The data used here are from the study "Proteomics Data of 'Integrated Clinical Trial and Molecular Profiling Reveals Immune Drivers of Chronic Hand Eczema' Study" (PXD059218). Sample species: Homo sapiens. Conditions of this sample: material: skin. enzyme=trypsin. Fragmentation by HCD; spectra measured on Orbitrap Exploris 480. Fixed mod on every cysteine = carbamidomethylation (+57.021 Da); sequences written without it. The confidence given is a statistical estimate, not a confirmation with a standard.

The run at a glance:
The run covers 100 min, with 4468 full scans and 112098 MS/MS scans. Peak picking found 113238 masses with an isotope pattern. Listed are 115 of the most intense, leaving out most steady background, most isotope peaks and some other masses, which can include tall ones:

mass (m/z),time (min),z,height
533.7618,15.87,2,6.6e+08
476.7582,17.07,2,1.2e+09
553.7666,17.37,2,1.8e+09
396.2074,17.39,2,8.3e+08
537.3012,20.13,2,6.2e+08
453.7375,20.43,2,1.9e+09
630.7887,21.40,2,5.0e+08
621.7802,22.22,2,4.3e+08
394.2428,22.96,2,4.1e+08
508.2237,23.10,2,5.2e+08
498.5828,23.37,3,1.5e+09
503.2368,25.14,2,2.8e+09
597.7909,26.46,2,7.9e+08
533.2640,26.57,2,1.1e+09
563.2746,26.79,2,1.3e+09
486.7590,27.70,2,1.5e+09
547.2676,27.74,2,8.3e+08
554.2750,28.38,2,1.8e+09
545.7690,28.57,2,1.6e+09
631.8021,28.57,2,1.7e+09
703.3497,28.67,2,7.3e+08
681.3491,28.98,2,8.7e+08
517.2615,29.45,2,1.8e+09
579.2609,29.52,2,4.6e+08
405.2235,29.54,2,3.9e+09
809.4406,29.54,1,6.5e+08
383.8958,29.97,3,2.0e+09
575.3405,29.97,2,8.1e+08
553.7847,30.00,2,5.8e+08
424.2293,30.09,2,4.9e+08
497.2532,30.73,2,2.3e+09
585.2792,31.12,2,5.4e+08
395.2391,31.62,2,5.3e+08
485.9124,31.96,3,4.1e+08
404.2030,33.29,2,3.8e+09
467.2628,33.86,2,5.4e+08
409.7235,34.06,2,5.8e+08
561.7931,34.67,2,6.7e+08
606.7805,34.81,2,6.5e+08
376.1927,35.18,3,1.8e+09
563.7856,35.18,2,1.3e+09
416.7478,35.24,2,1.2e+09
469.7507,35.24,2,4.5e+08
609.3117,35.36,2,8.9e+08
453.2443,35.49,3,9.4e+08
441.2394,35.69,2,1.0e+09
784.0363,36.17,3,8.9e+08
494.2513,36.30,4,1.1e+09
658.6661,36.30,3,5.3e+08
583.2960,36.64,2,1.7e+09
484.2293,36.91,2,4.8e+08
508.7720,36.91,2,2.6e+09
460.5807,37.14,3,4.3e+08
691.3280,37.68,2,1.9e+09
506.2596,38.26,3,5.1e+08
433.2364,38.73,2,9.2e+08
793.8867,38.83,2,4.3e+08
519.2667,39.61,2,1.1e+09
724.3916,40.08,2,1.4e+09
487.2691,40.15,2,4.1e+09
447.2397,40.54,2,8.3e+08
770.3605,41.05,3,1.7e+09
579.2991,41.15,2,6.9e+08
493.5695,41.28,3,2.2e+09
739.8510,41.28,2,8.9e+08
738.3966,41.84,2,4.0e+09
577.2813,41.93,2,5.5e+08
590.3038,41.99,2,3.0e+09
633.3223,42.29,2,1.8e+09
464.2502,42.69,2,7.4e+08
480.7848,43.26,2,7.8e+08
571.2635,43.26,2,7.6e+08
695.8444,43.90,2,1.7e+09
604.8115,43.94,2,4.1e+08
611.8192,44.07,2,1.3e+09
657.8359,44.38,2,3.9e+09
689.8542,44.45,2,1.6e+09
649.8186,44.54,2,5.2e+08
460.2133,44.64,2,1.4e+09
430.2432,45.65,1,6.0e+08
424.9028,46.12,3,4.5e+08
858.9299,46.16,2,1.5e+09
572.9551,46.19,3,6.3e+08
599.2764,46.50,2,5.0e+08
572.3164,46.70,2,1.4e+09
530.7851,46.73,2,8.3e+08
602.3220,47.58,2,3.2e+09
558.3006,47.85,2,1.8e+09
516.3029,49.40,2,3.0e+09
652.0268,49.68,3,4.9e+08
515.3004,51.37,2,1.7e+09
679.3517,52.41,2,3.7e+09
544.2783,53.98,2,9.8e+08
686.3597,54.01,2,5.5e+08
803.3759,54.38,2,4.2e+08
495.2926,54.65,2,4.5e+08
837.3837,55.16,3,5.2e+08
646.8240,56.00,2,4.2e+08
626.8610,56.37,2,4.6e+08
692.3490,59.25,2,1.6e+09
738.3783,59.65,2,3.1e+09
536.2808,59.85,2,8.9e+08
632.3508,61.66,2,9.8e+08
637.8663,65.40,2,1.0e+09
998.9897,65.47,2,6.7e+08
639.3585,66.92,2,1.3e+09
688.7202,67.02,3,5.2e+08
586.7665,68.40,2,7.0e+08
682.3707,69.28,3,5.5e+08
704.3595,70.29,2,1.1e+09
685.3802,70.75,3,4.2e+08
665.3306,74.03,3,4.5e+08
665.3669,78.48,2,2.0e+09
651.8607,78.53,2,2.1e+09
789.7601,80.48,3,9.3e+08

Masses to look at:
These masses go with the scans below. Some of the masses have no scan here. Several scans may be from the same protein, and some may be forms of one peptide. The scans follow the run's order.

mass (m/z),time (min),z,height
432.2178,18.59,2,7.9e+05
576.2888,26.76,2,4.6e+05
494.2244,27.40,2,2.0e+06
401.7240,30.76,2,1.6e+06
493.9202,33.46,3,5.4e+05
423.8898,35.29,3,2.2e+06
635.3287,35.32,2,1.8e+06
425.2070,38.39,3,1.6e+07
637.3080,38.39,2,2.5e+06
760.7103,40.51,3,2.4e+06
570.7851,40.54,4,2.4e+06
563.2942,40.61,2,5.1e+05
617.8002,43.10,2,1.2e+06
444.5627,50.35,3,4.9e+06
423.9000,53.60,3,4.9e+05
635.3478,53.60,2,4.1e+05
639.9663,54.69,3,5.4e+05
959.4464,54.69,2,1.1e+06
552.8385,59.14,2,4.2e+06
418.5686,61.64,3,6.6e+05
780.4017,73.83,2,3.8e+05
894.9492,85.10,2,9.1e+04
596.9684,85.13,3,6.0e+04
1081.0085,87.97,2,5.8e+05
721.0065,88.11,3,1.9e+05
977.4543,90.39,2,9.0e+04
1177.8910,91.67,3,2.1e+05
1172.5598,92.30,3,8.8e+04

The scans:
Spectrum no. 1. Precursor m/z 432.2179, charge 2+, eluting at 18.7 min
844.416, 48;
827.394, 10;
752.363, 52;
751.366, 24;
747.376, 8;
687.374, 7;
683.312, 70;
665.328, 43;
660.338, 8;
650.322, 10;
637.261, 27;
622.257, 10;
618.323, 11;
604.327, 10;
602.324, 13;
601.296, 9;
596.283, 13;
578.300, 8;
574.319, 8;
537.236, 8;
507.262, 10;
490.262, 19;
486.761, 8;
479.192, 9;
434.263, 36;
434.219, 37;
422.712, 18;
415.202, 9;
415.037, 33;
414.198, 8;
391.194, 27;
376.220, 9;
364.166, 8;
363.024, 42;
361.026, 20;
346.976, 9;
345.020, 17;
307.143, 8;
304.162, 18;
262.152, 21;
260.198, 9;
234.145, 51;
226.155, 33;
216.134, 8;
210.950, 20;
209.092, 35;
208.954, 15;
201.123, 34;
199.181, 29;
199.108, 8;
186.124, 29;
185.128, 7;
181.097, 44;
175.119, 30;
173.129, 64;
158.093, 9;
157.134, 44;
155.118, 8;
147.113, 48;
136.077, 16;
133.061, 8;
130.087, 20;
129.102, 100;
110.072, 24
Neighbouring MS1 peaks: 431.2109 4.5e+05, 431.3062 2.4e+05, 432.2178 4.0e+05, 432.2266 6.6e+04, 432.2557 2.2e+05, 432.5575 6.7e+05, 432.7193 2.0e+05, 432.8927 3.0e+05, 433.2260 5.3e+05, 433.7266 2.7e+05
Assigned peaks: y1 (147.11); y2 (307.14); y4 (537.24); y5 (650.32); y1-H2O (129.10); y1-NH3 (130.09); a2 (186.12)
Call: NVIETCK
Reliability: less likely
Next best: LSS[Dehydrated]AM[Oxidation]SAAK - less likely
Different peptides fit this precursor.

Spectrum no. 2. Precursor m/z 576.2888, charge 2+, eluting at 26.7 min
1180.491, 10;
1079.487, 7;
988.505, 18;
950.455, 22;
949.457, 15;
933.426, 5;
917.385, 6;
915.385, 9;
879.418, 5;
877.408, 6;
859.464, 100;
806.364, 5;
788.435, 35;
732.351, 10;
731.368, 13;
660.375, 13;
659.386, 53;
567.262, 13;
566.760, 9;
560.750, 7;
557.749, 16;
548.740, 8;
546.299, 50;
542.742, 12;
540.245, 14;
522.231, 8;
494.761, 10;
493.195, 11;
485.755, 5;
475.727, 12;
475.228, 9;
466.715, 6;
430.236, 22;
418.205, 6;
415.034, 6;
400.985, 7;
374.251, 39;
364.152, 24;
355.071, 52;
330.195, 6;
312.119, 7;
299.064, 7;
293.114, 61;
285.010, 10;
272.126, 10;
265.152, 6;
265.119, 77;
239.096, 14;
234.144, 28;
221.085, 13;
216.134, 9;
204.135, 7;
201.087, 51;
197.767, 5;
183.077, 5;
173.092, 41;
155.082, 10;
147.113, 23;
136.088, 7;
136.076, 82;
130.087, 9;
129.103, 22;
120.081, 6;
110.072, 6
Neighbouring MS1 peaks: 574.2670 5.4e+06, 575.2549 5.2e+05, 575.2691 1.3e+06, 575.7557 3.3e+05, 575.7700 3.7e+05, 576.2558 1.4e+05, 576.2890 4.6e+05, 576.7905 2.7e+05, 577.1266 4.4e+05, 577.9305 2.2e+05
Assigned peaks: y1 (147.11); y3 (374.25); y5 (546.30); y6 (659.39); y6^2 (330.20); y7 (788.44); y8 (859.46); y8^2 (430.24); y9 (988.51); y9^2 (494.76); b2 (293.11); b3 (364.15); b4 (493.20); y1-H2O (129.10); y1-NH3 (130.09); y9-H2O^2 (485.76); a2 (265.12); internal EA-CO (173.09); internal EA-H2O (183.08); internal EA (201.09); imm Y (136.08)
Call: YEAELGDARK
Reliability: almost certain
From: Prelamin-A/C (LMNA, P02545)

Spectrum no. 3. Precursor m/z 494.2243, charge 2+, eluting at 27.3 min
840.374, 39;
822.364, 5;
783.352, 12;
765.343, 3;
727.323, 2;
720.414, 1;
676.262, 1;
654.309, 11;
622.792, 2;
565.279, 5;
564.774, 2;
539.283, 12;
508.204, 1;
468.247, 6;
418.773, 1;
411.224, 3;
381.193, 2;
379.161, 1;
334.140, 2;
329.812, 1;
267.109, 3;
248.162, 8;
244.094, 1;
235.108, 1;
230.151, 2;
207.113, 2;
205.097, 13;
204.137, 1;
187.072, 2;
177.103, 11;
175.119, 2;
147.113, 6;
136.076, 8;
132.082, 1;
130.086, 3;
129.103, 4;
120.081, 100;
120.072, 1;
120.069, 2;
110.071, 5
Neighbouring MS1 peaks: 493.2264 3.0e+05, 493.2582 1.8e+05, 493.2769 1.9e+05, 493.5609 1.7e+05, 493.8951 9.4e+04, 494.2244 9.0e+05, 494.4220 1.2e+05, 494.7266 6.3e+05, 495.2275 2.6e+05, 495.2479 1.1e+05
Assigned peaks: y1 (147.11); y2 (248.16); y3 (411.22); y4 (468.25); y5 (539.28); y6 (654.31); y7 (783.35); y8 (840.37); b2 (205.10); b3 (334.14); y1-H2O (129.10); y1-NH3 (130.09); y2-H2O (230.15); y7-H2O (765.34); y8-H2O (822.36); a2 (177.10); internal GE (187.07); internal DAG (244.09); imm F (120.08); imm Y (136.08)
Call: FGEDAGYTK
Reliability: almost certain
From: Ubiquitin thioesterase OTU1 (YOD1, Q5VVQ6)

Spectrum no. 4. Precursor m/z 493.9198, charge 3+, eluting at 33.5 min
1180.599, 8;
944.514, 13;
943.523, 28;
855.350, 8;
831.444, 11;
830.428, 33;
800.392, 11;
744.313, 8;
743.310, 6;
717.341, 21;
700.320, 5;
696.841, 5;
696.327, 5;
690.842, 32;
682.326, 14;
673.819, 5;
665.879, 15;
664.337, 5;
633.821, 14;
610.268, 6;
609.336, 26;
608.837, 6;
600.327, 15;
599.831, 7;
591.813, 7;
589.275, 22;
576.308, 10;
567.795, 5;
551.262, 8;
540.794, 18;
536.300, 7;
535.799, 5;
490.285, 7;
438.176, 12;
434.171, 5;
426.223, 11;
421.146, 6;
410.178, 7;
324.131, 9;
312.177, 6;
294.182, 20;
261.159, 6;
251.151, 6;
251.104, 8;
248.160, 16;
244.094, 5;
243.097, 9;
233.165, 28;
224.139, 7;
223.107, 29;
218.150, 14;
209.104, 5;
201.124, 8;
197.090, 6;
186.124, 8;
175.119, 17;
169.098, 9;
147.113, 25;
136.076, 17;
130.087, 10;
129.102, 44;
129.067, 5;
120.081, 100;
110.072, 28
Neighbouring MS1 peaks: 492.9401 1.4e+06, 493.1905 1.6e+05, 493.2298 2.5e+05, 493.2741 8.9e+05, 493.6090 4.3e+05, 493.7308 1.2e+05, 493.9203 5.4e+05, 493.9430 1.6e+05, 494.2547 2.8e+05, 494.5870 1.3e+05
Assigned peaks: y1 (175.12); y2 (312.18); y3 (426.22); y4 (589.28); y5 (717.34); y6 (830.43); y7 (943.52); y8^2 (540.79); y9^2 (576.31); y10^2 (633.82); y11^2 (690.84); y5-NH3 (700.32); y9-NH3^2 (567.80); y11-NH3^2 (682.33); b2-NH3 (197.09); a2 (186.12); internal DAH (324.13); internal NDAH (438.18); imm H (110.07); imm Y (136.08)
Call: VNDAHLLQYNHR
Reliability: almost certain
From: Galectin-3 (LGALS3, P17931)

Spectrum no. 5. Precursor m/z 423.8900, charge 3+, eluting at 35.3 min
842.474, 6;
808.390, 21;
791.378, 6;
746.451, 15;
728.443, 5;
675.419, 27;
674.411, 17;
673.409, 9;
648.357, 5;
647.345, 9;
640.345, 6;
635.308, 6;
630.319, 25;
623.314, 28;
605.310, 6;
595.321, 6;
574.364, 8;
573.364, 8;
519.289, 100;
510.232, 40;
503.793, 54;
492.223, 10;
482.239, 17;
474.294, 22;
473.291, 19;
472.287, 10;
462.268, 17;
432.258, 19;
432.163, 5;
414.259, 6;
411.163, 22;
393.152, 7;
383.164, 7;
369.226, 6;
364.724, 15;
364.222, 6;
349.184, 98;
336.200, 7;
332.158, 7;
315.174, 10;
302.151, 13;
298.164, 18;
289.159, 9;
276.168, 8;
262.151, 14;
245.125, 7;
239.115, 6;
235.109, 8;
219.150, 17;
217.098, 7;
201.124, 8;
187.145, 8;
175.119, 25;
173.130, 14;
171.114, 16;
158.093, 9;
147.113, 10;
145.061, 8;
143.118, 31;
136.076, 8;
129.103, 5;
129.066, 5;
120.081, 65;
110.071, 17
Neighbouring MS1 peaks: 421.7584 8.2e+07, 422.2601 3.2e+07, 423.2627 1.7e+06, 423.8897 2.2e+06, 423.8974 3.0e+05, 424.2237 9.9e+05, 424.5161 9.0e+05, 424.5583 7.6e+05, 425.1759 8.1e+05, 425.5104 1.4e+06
Assigned peaks: y1 (175.12); y2 (262.15); y3 (349.18); y4 (462.27); y5 (519.29); y6 (647.35); b4 (411.16); b5 (510.23); b6 (623.31); b8 (808.39); y1-NH3 (158.09); y2-NH3 (245.13); y3-NH3 (332.16); y6-NH3 (630.32); y6-H2O^2 (315.17); y8-NH3 (842.47); b4-H2O (393.15); b5-H2O (492.22); b6-H2O (605.31); a2 (145.06); a5 (482.24); a6 (595.32); internal GL-CO (143.12); internal GL (171.11); internal LS-CO (173.13); internal LS (201.12); internal TH (239.12); imm H (110.07)
Call: DGTHVLQGLSSR
Reliability: almost certain
From: Ubiquitin thioesterase OTU1 (YOD1, Q5VVQ6)

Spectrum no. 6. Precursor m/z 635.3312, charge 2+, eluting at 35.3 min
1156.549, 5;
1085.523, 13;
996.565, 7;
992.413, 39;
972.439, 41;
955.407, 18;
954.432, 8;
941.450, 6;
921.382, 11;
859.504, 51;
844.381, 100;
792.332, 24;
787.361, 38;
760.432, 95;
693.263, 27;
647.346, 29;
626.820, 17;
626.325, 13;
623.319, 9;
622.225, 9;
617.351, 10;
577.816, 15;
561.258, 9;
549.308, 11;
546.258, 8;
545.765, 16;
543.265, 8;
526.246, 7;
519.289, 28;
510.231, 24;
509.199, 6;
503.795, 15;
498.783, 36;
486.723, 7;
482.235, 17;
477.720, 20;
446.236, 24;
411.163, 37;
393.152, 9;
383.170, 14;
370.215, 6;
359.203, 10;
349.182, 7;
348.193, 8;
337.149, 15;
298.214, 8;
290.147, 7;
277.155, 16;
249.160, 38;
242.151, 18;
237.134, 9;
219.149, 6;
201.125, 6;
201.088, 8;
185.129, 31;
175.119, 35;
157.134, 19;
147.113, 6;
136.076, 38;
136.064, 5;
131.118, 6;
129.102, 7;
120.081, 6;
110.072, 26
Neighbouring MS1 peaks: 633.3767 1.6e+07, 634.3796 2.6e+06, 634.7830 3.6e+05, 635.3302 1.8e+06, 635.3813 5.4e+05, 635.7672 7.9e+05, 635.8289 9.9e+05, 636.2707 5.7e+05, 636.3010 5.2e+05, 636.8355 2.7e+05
Same neutral mass as scan 5, in a different charge state and at about the same time. The peaks in common include that scan's b4, b5, b6, y1, y3, y5 and y6.
Assigned peaks: y1 (175.12); y3 (349.18); y5 (519.29); y6 (647.35); y7 (760.43); y8 (859.50); y9 (996.57); y9^2 (498.78); y10^2 (549.31); y11^2 (577.82); b4 (411.16); b5 (510.23); b6 (623.32); b4-H2O (393.15); a4 (383.17); a5 (482.24); precursor-H2O^2 (626.33); precursor-NH3^2 (626.82); imm H (110.07)
Call: DGTHVLQGLSSR
Reliability: almost certain
From: Ubiquitin thioesterase OTU1 (YOD1, Q5VVQ6)

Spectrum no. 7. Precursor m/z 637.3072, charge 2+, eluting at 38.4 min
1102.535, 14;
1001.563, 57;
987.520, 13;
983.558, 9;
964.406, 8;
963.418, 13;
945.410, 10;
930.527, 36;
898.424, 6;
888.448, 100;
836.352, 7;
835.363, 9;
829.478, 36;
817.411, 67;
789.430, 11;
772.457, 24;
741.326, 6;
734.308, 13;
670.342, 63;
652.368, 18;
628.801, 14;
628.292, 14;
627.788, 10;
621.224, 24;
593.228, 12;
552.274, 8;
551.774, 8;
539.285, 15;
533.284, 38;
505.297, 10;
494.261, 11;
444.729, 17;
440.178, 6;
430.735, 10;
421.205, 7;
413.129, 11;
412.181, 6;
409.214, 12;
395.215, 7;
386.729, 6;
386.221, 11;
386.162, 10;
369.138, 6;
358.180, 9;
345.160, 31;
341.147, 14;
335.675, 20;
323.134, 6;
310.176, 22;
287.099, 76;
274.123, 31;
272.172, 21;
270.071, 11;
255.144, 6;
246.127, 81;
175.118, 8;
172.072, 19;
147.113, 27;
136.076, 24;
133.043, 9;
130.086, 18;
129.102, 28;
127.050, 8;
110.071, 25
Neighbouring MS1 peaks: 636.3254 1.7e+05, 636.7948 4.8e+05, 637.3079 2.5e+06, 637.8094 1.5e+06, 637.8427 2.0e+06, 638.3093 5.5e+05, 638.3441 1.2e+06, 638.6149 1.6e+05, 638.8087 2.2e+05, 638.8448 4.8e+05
Assigned peaks: y1 (175.12); y2 (272.17); y3 (386.22); y4 (533.28); y5 (670.34); y5^2 (335.68); y6 (817.41); y6^2 (409.21); y7 (888.45); y7^2 (444.73); y8 (987.52); y8^2 (494.26); y9 (1102.54); y9^2 (551.77); b2 (172.07); b3 (287.10); b4 (386.16); b7 (741.33); y2-NH3 (255.14); b3-NH3 (270.07); b4-NH3 (369.14); b5-NH3 (440.18); precursor-H2O^2 (628.29); precursor-NH3^2 (628.80); imm H (110.07); y9^2 iso1 (552.27)
Call: GNDVAFHFNPR
Reliability: almost certain
From: Galectin-3 (LGALS3, P17931)
Further peaks fit a co-eluting peptide: CLATGPGIASTVK/2 at m/z 637.84, with y1 (147.11); b2 (274.12); b3 (345.16); y5 (505.30); y8 (772.46); y9 (829.48); y10 (930.53); y11 (1001.56)

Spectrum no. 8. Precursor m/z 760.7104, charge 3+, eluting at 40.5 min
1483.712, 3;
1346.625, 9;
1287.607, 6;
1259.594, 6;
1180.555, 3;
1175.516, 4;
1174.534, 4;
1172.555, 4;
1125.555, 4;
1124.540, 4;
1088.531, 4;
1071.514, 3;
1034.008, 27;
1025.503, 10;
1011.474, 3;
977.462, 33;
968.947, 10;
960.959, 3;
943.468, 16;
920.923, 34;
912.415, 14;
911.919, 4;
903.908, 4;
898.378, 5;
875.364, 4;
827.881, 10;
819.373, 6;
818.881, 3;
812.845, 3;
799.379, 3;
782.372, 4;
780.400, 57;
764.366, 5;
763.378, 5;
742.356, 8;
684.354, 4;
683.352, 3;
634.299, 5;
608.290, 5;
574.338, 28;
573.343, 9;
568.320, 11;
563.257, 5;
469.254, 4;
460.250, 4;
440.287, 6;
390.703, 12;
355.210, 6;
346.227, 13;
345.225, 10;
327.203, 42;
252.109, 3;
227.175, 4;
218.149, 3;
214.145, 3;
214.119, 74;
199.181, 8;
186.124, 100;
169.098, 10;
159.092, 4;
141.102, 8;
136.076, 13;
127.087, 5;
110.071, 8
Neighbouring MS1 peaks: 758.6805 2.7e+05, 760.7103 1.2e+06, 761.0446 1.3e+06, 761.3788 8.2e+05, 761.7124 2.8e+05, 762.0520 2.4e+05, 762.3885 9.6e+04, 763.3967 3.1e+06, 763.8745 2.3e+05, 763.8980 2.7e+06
Assigned peaks: y2 (218.15); y3 (355.21); y4 (469.25); y5 (568.32); y6 (683.35); y7 (780.40); y7^2 (390.70); y8 (943.47); y9 (1071.51); y10 (1172.56); y11 (1259.59); y12 (1346.63); y13 (1483.71); y13^2 (742.36); y15^2 (827.88); y16^2 (920.92); y17^2 (977.46); y18^2 (1034.01); b2 (214.12); b3 (327.20); b4 (440.29); b14^2 (799.38); y7-NH3 (763.38); y15-H2O^2 (818.88); y15-NH3^2 (819.37); y16-H2O^2 (911.92); y16-NH3^2 (912.42); y17-NH3^2 (968.95); y18-NH3^2 (1025.50); a2 (186.12); internal II-CO (199.18); internal II (227.18); internal NH (252.11); internal PDVNH (563.26); internal PDVNHA (634.30); imm H (110.07); imm Y (136.08); imm W (159.09)
Call: NVIIWGNHSSTQYPDVNHAK
Reliability: almost certain
From: Malate dehydrogenase, cytoplasmic (MDH1, P40925)

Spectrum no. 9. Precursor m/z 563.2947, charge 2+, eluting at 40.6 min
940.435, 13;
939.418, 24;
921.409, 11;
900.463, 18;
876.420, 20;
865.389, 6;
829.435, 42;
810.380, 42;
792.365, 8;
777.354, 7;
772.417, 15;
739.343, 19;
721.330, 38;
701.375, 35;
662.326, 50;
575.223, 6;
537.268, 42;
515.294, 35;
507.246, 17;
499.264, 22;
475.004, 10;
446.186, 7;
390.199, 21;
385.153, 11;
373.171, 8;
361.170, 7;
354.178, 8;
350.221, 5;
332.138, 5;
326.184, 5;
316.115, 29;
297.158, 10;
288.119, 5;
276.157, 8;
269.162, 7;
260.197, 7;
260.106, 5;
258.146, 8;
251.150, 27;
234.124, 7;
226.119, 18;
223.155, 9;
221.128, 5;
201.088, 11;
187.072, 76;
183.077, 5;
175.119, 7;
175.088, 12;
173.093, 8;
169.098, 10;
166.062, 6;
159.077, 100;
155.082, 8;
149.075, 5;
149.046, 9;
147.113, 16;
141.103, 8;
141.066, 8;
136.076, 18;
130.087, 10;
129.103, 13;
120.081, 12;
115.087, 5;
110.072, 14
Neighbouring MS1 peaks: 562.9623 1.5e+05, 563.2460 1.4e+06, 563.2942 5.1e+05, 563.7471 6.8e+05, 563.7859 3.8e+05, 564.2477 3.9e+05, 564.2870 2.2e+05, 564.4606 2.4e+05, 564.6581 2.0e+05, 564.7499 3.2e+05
Assigned peaks: y1 (175.12); y5 (515.29); y6 (701.38); y7 (772.42); y8 (829.44); y9 (900.46); y10^2 (499.26); b3 (226.12); b4 (297.16); b5 (354.18); a4 (269.16); a5 (326.18)
Call: AGPAGAWPVGSR
Reliability: almost certain
From: Ubiquitin thioesterase OTU1 (YOD1, Q5VVQ6)
Further peaks fit a co-eluting peptide: LHVDPENFR/2 at m/z 563.79, with b2 (251.15); b3 (350.22); y5 (662.33); y6 (777.35); y7 (876.42)

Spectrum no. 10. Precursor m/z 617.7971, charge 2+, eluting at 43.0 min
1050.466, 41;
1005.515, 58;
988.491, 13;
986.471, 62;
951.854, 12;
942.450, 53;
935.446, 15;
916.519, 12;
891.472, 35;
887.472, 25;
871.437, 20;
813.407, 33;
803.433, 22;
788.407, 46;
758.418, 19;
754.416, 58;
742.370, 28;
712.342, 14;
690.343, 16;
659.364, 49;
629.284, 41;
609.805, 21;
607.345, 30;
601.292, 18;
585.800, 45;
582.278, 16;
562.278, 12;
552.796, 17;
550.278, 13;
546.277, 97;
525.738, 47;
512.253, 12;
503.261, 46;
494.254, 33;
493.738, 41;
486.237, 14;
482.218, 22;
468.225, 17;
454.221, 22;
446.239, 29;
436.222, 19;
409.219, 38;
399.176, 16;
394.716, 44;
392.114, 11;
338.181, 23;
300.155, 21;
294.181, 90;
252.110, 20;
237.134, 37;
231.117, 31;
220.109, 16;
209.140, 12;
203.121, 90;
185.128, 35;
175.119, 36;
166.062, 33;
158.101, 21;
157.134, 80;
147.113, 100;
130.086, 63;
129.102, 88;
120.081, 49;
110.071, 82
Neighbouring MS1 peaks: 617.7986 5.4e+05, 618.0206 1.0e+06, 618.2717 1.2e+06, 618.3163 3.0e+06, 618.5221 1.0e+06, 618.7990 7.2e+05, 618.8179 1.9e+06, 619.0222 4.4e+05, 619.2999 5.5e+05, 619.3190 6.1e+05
Assigned peaks: y1 (175.12); y2 (338.18); y3 (409.22); y4 (546.28); y5 (659.36); y6 (788.41); y7 (935.45); y7^2 (468.23); y8 (1050.47); y8^2 (525.74); y9^2 (582.28); b2 (185.13); b3 (300.16); y7-CH4SO (871.44); y7-CH4SO^2 (436.22); y8-CH4SO (986.47); y8-CH4SO^2 (493.74); y9-CH4SO^2 (550.28); a2 (157.13); precursor-CH4SO^2 (585.80); internal DM[Oxidation]E (392.11); imm H (110.07)
Call: ALDM[Oxidation]EIHAYR
Reliability: almost certain
From: Prelamin-A/C (LMNA, P02545)

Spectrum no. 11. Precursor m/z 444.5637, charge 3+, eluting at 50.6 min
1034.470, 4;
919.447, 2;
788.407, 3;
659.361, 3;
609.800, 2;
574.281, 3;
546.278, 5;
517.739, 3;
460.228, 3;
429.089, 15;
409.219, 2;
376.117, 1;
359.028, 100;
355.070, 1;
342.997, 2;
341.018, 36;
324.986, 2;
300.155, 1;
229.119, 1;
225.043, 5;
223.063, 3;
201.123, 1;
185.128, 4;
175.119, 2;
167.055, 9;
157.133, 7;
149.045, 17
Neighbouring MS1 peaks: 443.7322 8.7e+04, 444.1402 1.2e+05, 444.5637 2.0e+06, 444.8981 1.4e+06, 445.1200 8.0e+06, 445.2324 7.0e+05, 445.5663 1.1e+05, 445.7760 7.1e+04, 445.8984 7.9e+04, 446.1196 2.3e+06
Compared with scan 10, this peptide measures about 97.09 Da heavier. Shared peaks include scan 10's y1, y3, y4, y5 and y6. Moved by the same mass, divided by the ion's charge: that scan's y8^2 to 574.28 (y9^2 here).
Assigned peaks: y1 (175.12); y3 (409.22); y4 (546.28); y5 (659.36); y6 (788.41); y7 (919.45); y7^2 (460.23); y8 (1034.47); y8^2 (517.74); y9^2 (574.28); y10^2 (609.80); b2 (185.13); a2 (157.13)
Call: LALDMEIHAYR
Reliability: almost certain
From: Prelamin-A/C (LMNA, P02545)

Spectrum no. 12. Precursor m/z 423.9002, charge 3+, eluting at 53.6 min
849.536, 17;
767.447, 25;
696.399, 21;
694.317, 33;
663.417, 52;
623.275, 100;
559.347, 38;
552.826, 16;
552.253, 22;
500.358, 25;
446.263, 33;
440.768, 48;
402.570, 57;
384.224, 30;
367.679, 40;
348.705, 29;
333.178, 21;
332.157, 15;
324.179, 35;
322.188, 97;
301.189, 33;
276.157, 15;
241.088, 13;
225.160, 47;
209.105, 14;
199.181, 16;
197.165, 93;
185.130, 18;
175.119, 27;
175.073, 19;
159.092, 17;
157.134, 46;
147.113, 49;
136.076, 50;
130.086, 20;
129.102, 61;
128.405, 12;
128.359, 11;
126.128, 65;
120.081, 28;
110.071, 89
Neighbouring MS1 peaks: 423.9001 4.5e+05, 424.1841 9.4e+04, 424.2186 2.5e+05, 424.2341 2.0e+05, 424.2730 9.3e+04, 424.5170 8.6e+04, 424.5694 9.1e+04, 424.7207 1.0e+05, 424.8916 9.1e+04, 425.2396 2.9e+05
Assigned peaks: y1 (147.11); y2 (276.16); y3 (333.18); y4 (446.26); y5 (559.35); y6 (696.40); y6^2 (348.71); y7 (767.45); y7^2 (384.22); y8^2 (440.77); y1-H2O (129.10); y1-NH3 (130.09); y10-H2O^2 (552.83); precursor-CH4SO^3 (402.57); internal LAH (322.19); imm H (110.07)
Call: M[Oxidation]ELLAHLLGEK
Reliability: almost certain
From: Glutathione S-transferase kappa 1 (GSTK1, Q9Y2Q3)

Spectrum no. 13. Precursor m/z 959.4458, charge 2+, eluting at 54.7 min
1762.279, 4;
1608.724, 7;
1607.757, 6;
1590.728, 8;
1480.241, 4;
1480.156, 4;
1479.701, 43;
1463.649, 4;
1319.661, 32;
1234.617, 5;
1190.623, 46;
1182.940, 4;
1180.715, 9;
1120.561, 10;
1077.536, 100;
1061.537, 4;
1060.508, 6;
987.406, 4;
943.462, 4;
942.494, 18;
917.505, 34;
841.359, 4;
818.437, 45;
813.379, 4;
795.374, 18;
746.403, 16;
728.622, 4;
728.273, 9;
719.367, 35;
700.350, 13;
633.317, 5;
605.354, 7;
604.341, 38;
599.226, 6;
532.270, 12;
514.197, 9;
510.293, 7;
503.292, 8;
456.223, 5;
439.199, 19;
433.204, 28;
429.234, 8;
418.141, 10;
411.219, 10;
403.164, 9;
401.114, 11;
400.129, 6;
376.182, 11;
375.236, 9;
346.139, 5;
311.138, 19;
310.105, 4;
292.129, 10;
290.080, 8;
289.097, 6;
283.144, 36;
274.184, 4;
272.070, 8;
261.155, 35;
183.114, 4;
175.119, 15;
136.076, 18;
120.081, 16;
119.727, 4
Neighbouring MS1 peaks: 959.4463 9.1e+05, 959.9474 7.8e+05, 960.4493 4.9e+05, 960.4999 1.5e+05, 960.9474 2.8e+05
Assigned peaks: y1 (175.12); y2 (274.18); y3 (375.24); y4 (503.29); y5 (604.34); y6 (719.37); y7 (818.44); y8 (917.51); y9 (1077.54); y10 (1190.62); y11 (1319.66); y12 (1479.70); y13 (1607.76); b2 (311.14); b3 (439.20); b4 (599.23); b5 (728.27); b6 (841.36); y9-NH3 (1060.51); y13-NH3 (1590.73); y13-H2O^2 (795.37); a2 (283.14); internal CE-H2O (272.07); internal QC (289.10); internal CE (290.08); internal YQ (292.13); internal QCE-H2O (400.13); internal CEI (403.16); internal QCE (418.14); imm F (120.08); imm Y (136.08)
Call: FYQCEICVVDTQTVR
Reliability: almost certain
From: Ubiquitin thioesterase OTU1 (YOD1, Q5VVQ6)

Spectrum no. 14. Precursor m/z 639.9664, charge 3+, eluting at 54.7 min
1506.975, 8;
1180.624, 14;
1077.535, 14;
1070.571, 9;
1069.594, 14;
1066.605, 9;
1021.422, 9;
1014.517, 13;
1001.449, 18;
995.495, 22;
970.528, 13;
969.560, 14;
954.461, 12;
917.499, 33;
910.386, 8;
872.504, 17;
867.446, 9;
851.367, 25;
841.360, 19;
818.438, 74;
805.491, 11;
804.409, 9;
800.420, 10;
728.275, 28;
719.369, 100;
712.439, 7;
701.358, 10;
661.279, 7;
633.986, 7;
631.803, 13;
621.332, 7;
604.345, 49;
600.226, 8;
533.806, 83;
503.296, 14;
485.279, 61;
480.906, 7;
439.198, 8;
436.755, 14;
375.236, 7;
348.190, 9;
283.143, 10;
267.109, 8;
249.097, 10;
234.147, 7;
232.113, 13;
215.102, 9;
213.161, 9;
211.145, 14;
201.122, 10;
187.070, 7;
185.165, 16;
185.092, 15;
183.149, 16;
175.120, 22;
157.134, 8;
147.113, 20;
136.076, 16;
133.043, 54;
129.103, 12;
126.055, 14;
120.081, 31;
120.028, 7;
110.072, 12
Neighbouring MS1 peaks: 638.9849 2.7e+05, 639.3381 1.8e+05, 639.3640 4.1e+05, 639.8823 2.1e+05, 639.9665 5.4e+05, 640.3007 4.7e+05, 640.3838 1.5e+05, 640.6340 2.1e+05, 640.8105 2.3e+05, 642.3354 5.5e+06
The same neutral mass as scan 13, in a different charge state and at about the same time. The peaks in common include scan 13's y1, y3, y4, y5, y6, y7, y8 and y9.
Assigned peaks: y1 (175.12); y3 (375.24); y4 (503.30); y5 (604.35); y6 (719.37); y7 (818.44); y8 (917.50); y9 (1077.54); b3 (439.20); b5 (728.28); b6 (841.36); y4-H2O (485.28); y6-H2O (701.36); y7-H2O (800.42); a2 (283.14); internal TV (201.12); internal VD (215.10); imm F (120.08); imm C(cam) (133.04); imm Y (136.08)
Call: FYQCEICVVDTQTVR
Reliability: almost certain
From: Ubiquitin thioesterase OTU1 (YOD1, Q5VVQ6)

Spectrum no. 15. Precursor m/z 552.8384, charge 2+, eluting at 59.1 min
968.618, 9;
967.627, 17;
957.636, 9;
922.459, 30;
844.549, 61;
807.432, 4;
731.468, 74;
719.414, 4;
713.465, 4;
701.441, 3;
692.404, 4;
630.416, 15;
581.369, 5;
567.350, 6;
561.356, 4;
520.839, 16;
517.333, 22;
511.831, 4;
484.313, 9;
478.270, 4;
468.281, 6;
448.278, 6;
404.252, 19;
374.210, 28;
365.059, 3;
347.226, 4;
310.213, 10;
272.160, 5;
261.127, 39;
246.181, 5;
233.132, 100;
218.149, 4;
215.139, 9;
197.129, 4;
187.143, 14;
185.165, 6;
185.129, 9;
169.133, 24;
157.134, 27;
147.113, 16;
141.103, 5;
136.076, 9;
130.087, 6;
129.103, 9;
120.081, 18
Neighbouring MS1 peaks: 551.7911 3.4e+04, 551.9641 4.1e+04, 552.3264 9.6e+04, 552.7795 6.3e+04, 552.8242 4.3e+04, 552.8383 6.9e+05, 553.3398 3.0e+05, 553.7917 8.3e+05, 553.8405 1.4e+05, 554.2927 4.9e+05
Assigned peaks: y1 (147.11); y2 (246.18); y3 (347.23); y4 (404.25); y5 (517.33); y6 (630.42); y7 (731.47); y8 (844.55); y9 (957.64); b2 (261.13); b3 (374.21); y1-H2O (129.10); y1-NH3 (130.09); y7-H2O (713.47); b2-CH4SO (197.13); b3-CH4SO (310.21); a2 (233.13); precursor-CH4SO^2 (520.84); internal IT-CO (187.14); internal IT (215.14); internal LGT (272.16)
Call: M[Oxidation]LITILGTVK
Reliability: almost certain
From: Galectin-3 (LGALS3, P17931)

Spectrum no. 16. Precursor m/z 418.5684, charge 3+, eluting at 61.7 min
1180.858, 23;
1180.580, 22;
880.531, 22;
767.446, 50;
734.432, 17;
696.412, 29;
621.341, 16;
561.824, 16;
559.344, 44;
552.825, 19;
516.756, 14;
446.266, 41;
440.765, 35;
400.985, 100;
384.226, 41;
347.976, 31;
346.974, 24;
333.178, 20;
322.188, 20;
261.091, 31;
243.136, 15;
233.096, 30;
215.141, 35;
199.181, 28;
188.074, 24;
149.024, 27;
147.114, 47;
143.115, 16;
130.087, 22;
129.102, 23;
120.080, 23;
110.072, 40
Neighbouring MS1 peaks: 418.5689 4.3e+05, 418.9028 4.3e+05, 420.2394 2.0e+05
Compared with scan 12, this peptide measures about 16.00 Da lighter. The peaks in common include scan 12's y1, y3, y4, y5, y6, y7, y7^2 and y8^2.
Assigned peaks: y1 (147.11); y3 (333.18); y4 (446.27); y5 (559.34); y6 (696.41); y7 (767.45); y7^2 (384.23); y8 (880.53); y8^2 (440.77); y10^2 (561.82); b2 (261.09); y1-H2O (129.10); y1-NH3 (130.09); y10-H2O^2 (552.83); a2 (233.10); internal EL-CO (215.14); internal EL (243.14); internal LAH (322.19); imm H (110.07)
Call: MELLAHLLGEK
Reliability: almost certain
From: Glutathione S-transferase kappa 1 (GSTK1, Q9Y2Q3)

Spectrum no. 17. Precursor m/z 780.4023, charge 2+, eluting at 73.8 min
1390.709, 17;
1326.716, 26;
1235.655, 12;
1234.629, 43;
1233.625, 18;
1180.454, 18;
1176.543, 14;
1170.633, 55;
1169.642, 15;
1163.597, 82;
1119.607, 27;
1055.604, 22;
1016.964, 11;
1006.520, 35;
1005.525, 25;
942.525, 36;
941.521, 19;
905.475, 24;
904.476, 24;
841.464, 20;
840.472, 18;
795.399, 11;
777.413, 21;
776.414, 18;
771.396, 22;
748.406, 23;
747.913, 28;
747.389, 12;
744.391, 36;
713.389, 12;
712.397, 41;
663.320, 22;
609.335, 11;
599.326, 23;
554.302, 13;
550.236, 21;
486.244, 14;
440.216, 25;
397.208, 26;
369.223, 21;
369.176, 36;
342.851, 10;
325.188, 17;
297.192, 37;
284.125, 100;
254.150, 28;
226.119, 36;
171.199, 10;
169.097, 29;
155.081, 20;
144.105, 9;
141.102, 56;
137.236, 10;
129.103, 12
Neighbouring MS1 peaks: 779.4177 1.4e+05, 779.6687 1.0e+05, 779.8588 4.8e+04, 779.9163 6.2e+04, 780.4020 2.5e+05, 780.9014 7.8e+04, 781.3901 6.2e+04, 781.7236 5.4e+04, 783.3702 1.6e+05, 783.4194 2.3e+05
Assigned peaks: y10 (1163.60); b2 (169.10); b3 (284.13); b4 (397.21); a2 (141.10); precursor-CH4SO^2 (748.41); precursor-H2O^2 (771.40)
Call: APDLMQIM[Oxidation]EAVLGR
Reliability: more likely than not
Next best: APDLM[Oxidation]QIMEAVLGR - less likely
Localization is not certain.
From: Villin-like protein (VILL, O15195)

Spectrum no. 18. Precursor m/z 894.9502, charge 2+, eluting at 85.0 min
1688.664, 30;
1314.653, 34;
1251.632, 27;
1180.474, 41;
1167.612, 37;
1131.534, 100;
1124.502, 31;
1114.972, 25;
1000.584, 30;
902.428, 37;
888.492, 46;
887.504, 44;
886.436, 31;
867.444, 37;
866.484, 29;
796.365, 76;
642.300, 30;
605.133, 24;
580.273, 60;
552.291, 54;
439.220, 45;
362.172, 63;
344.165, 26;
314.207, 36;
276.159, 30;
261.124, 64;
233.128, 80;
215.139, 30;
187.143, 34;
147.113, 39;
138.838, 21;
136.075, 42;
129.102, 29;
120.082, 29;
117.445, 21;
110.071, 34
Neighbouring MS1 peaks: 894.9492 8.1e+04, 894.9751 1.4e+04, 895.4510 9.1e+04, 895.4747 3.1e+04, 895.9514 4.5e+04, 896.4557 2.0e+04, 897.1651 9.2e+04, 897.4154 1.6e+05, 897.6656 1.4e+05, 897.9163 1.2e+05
Assigned peaks: y1 (147.11); y2 (276.16); y3 (439.22); y10 (1167.61); y11 (1314.65); b2 (261.12); b3 (362.17); y1-H2O (129.10); b3-H2O (344.17); a2 (233.13); precursor-NH3^2 (886.44); imm Y (136.08)
Call: PYTLM[Oxidation]SMVANLLYEK
Reliability: highly likely
From: Proteasome subunit beta type-3 (PSMB3, P49720)

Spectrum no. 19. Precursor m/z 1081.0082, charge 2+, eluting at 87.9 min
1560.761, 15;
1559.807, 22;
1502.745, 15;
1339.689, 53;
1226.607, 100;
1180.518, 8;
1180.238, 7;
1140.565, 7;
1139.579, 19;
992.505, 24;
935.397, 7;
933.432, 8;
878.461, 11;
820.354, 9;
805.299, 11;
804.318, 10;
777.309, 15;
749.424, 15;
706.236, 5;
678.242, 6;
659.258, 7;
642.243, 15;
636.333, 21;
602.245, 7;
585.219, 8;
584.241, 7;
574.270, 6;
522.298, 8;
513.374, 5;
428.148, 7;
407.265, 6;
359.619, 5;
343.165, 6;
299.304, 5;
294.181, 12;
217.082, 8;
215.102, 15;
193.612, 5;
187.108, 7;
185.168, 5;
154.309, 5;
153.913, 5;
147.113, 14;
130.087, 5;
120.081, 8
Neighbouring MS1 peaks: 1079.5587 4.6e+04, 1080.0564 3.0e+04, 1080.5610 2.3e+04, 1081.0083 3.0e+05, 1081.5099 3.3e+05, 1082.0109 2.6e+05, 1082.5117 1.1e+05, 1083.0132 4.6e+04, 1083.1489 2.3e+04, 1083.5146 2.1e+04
Assigned peaks: y1 (147.11); y2 (294.18); y3 (407.27); y4 (522.30); y5 (636.33); y6 (749.42); y7 (878.46); y8 (992.51); y9 (1139.58); y10 (1226.61); y11 (1339.69); y12 (1502.75); b2 (215.10); b6 (602.25); b7 (659.26); b9 (935.40); y1-NH3 (130.09); b6-H2O (584.24); b6-NH3 (585.22); b7-NH3 (642.24); b8-H2O (804.32); b8-NH3 (805.30); a2 (187.11); internal DT (217.08); imm F (120.08)
Call: VDTDGNGYISFNELNDLFK
Reliability: almost certain
From: Plastin-2 (LCP1, P13796)

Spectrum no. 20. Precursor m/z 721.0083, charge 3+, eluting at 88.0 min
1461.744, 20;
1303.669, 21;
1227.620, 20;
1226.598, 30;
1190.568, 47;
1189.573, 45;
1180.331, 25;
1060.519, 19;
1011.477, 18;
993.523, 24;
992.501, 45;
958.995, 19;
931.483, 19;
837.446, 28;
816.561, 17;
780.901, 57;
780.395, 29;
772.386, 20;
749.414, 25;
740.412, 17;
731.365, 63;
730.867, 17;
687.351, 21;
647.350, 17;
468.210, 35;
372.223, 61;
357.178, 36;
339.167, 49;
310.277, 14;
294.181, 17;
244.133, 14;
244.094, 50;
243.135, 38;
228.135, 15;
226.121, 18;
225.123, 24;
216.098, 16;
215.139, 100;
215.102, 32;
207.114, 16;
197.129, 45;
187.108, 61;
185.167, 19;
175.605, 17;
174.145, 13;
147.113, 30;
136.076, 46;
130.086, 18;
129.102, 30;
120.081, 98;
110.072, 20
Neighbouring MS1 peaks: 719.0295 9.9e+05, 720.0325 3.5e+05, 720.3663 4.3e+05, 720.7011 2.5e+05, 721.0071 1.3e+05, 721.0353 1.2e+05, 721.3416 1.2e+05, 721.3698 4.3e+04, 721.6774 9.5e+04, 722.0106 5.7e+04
Same neutral mass as scan 19, at another charge and at about the same time. Recurring here: that scan's b2, y1, y2, y6, y8 and y10.
Assigned peaks: y1 (147.11); y2 (294.18); y6 (749.41); y8 (992.50); y10 (1226.60); y13^2 (780.40); b2 (215.10); y1-H2O (129.10); y1-NH3 (130.09); a2 (187.11); imm F (120.08); imm Y (136.08)
Call: VDTDGNGYISFNELNDLFK
Reliability: highly likely
From: Plastin-2 (LCP1, P13796)
Further peaks fit a co-eluting peptide: ELNELVSAIEEHFFQPQK/3 at m/z 720.03, with b3 (357.18); y3 (372.22); y5 (647.35); y8 (1060.52)

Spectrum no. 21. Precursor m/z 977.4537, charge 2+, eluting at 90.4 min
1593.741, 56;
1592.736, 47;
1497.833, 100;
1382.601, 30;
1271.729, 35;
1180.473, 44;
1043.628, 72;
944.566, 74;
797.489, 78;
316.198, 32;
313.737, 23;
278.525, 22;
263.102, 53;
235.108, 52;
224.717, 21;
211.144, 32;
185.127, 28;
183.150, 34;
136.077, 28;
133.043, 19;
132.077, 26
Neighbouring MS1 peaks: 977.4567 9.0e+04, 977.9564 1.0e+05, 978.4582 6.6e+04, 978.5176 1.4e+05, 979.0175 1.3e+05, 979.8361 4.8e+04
Assigned peaks: y10 (1382.60); y12 (1592.74); b2 (263.10); a2 (235.11); imm Y (136.08); y12 iso1 (1593.74)
Call: DFVPLYQDFENFYTR
Reliability: about even
From: Serine palmitoyltransferase 3 (SPTLC3, Q9NUV7), if the peptide is right

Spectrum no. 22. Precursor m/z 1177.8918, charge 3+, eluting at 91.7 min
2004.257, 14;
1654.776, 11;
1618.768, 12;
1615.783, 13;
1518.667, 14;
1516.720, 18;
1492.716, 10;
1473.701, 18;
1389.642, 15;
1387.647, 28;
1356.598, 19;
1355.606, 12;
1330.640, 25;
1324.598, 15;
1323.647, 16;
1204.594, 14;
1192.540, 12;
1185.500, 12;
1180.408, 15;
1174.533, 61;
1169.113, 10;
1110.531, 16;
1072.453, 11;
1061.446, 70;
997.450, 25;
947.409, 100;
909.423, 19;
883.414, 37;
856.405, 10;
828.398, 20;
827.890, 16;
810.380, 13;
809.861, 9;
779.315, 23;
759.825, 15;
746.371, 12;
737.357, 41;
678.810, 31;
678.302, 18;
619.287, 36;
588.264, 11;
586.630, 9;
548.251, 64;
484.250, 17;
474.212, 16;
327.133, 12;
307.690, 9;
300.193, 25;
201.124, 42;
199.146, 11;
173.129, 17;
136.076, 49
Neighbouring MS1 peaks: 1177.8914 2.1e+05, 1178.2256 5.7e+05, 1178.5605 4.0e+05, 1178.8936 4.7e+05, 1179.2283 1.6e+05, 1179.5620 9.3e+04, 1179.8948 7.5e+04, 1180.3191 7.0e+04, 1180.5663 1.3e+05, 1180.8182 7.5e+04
Assigned peaks: y4 (548.25); y5 (619.29); y6 (779.32); y8 (947.41); y8^2 (474.21); y9 (1061.45); y10 (1174.53); y12 (1330.64); y13 (1387.65); y15 (1615.78); b2 (201.12); b3 (300.19); b15 (1654.78); y4-CH4SO (484.25); y8-CH4SO (883.41); y9-CH4SO (997.45); y10-CH4SO (1110.53); y13-CH4SO (1323.65); b14-H2O (1473.70); a2 (173.13); internal VV (199.15); internal YY (327.13); imm Y (136.08)
Call: TVVPADNSCLFTSVYYVVEGGVLNPACAPEM[Oxidation]R
Reliability: highly likely
From: Ubiquitin thioesterase OTU1 (YOD1, Q5VVQ6)

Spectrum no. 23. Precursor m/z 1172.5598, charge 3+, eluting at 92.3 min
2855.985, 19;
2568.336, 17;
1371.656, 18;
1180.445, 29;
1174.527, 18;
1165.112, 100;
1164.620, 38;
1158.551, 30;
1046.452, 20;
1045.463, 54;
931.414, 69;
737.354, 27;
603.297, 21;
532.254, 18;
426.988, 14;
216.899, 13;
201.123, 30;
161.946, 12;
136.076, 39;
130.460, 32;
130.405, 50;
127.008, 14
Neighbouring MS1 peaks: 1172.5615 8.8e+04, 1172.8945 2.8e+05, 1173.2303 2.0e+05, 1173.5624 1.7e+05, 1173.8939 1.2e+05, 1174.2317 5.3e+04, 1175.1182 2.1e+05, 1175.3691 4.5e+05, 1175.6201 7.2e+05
Against scan 22, the neutral mass is about 16.00 Da lighter. Shared peaks include that scan's b2. Moved by the same mass: that scan's y4 to 532.25, y5 to 603.30, y8 to 931.41, y9 to 1045.46, y10 to 1158.55.
Assigned peaks: y4 (532.25); y5 (603.30); y8 (931.41); y9 (1045.46); y10 (1158.55); y13 (1371.66); b2 (201.12); imm Y (136.08)
Call: TVVPADNSCLFTSVYYVVEGGVLNPACAPEMR
Reliability: about even
From: Ubiquitin thioesterase OTU1 (YOD1, Q5VVQ6), if the peptide is right

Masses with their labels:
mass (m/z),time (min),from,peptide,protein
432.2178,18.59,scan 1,NVIETCK (only a guess),-
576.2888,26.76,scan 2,YEAELGDARK,LMNA
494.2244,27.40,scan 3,FGEDAGYTK,YOD1
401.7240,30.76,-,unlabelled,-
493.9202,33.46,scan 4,VNDAHLLQYNHR,LGALS3
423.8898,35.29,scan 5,DGTHVLQGLSSR,YOD1
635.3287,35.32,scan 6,DGTHVLQGLSSR,YOD1
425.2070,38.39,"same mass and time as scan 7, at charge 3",GNDVAFHFNPR,LGALS3
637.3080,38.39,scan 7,GNDVAFHFNPR,LGALS3
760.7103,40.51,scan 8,NVIIWGNHSSTQYPDVNHAK,MDH1
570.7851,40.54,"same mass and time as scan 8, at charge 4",NVIIWGNHSSTQYPDVNHAK,MDH1
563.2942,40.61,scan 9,AGPAGAWPVGSR,YOD1
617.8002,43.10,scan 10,ALDM[Oxidation]EIHAYR,LMNA
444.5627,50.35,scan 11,LALDMEIHAYR,LMNA
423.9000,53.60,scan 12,M[Oxidation]ELLAHLLGEK,GSTK1
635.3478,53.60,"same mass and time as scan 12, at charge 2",M[Oxidation]ELLAHLLGEK,GSTK1
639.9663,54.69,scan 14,FYQCEICVVDTQTVR,YOD1
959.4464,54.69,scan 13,FYQCEICVVDTQTVR,YOD1
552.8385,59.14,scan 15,M[Oxidation]LITILGTVK,LGALS3
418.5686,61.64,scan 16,MELLAHLLGEK,GSTK1
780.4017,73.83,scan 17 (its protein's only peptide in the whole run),APDLMQIM[Oxidation]EAVLGR (site uncertain),VILL (rests on one peptide)
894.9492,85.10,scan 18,PYTLM[Oxidation]SMVANLLYEK,PSMB3
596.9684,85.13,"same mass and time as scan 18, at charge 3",PYTLM[Oxidation]SMVANLLYEK,PSMB3
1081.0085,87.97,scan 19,VDTDGNGYISFNELNDLFK,LCP1
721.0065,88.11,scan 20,VDTDGNGYISFNELNDLFK,LCP1
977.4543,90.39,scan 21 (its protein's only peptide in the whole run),DFVPLYQDFENFYTR (uncertain),"SPTLC3, if the peptide is right (rests on one peptide)"
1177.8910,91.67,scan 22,TVVPADNSCLFTSVYYVVEGGVLNPACAPEM[Oxidation]R,YOD1
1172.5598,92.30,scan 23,TVVPADNSCLFTSVYYVVEGGVLNPACAPEMR (uncertain),"YOD1, if the peptide is right"

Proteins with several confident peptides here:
- Scans 2, 10 and 11: 3 peptides of Prelamin-A/C (LMNA, P02545). These scans cover residues 81-90 and 367-377 of its 664 residues.
- Scans 3, 5, 6, 9, 13, 14 and 22: 5 peptides of Ubiquitin thioesterase OTU1 (YOD1, Q5VVQ6). These scans cover residues 31-42, 55-66, 152-183, 231-245 and 249-257 of its 348 residues. Scan 23 may belong here too.
- Scans 4, 7 and 15: 3 peptides of Galectin-3 (LGALS3, P17931). These scans cover residues 130-139, 152-162 and 213-224 of its 250 residues.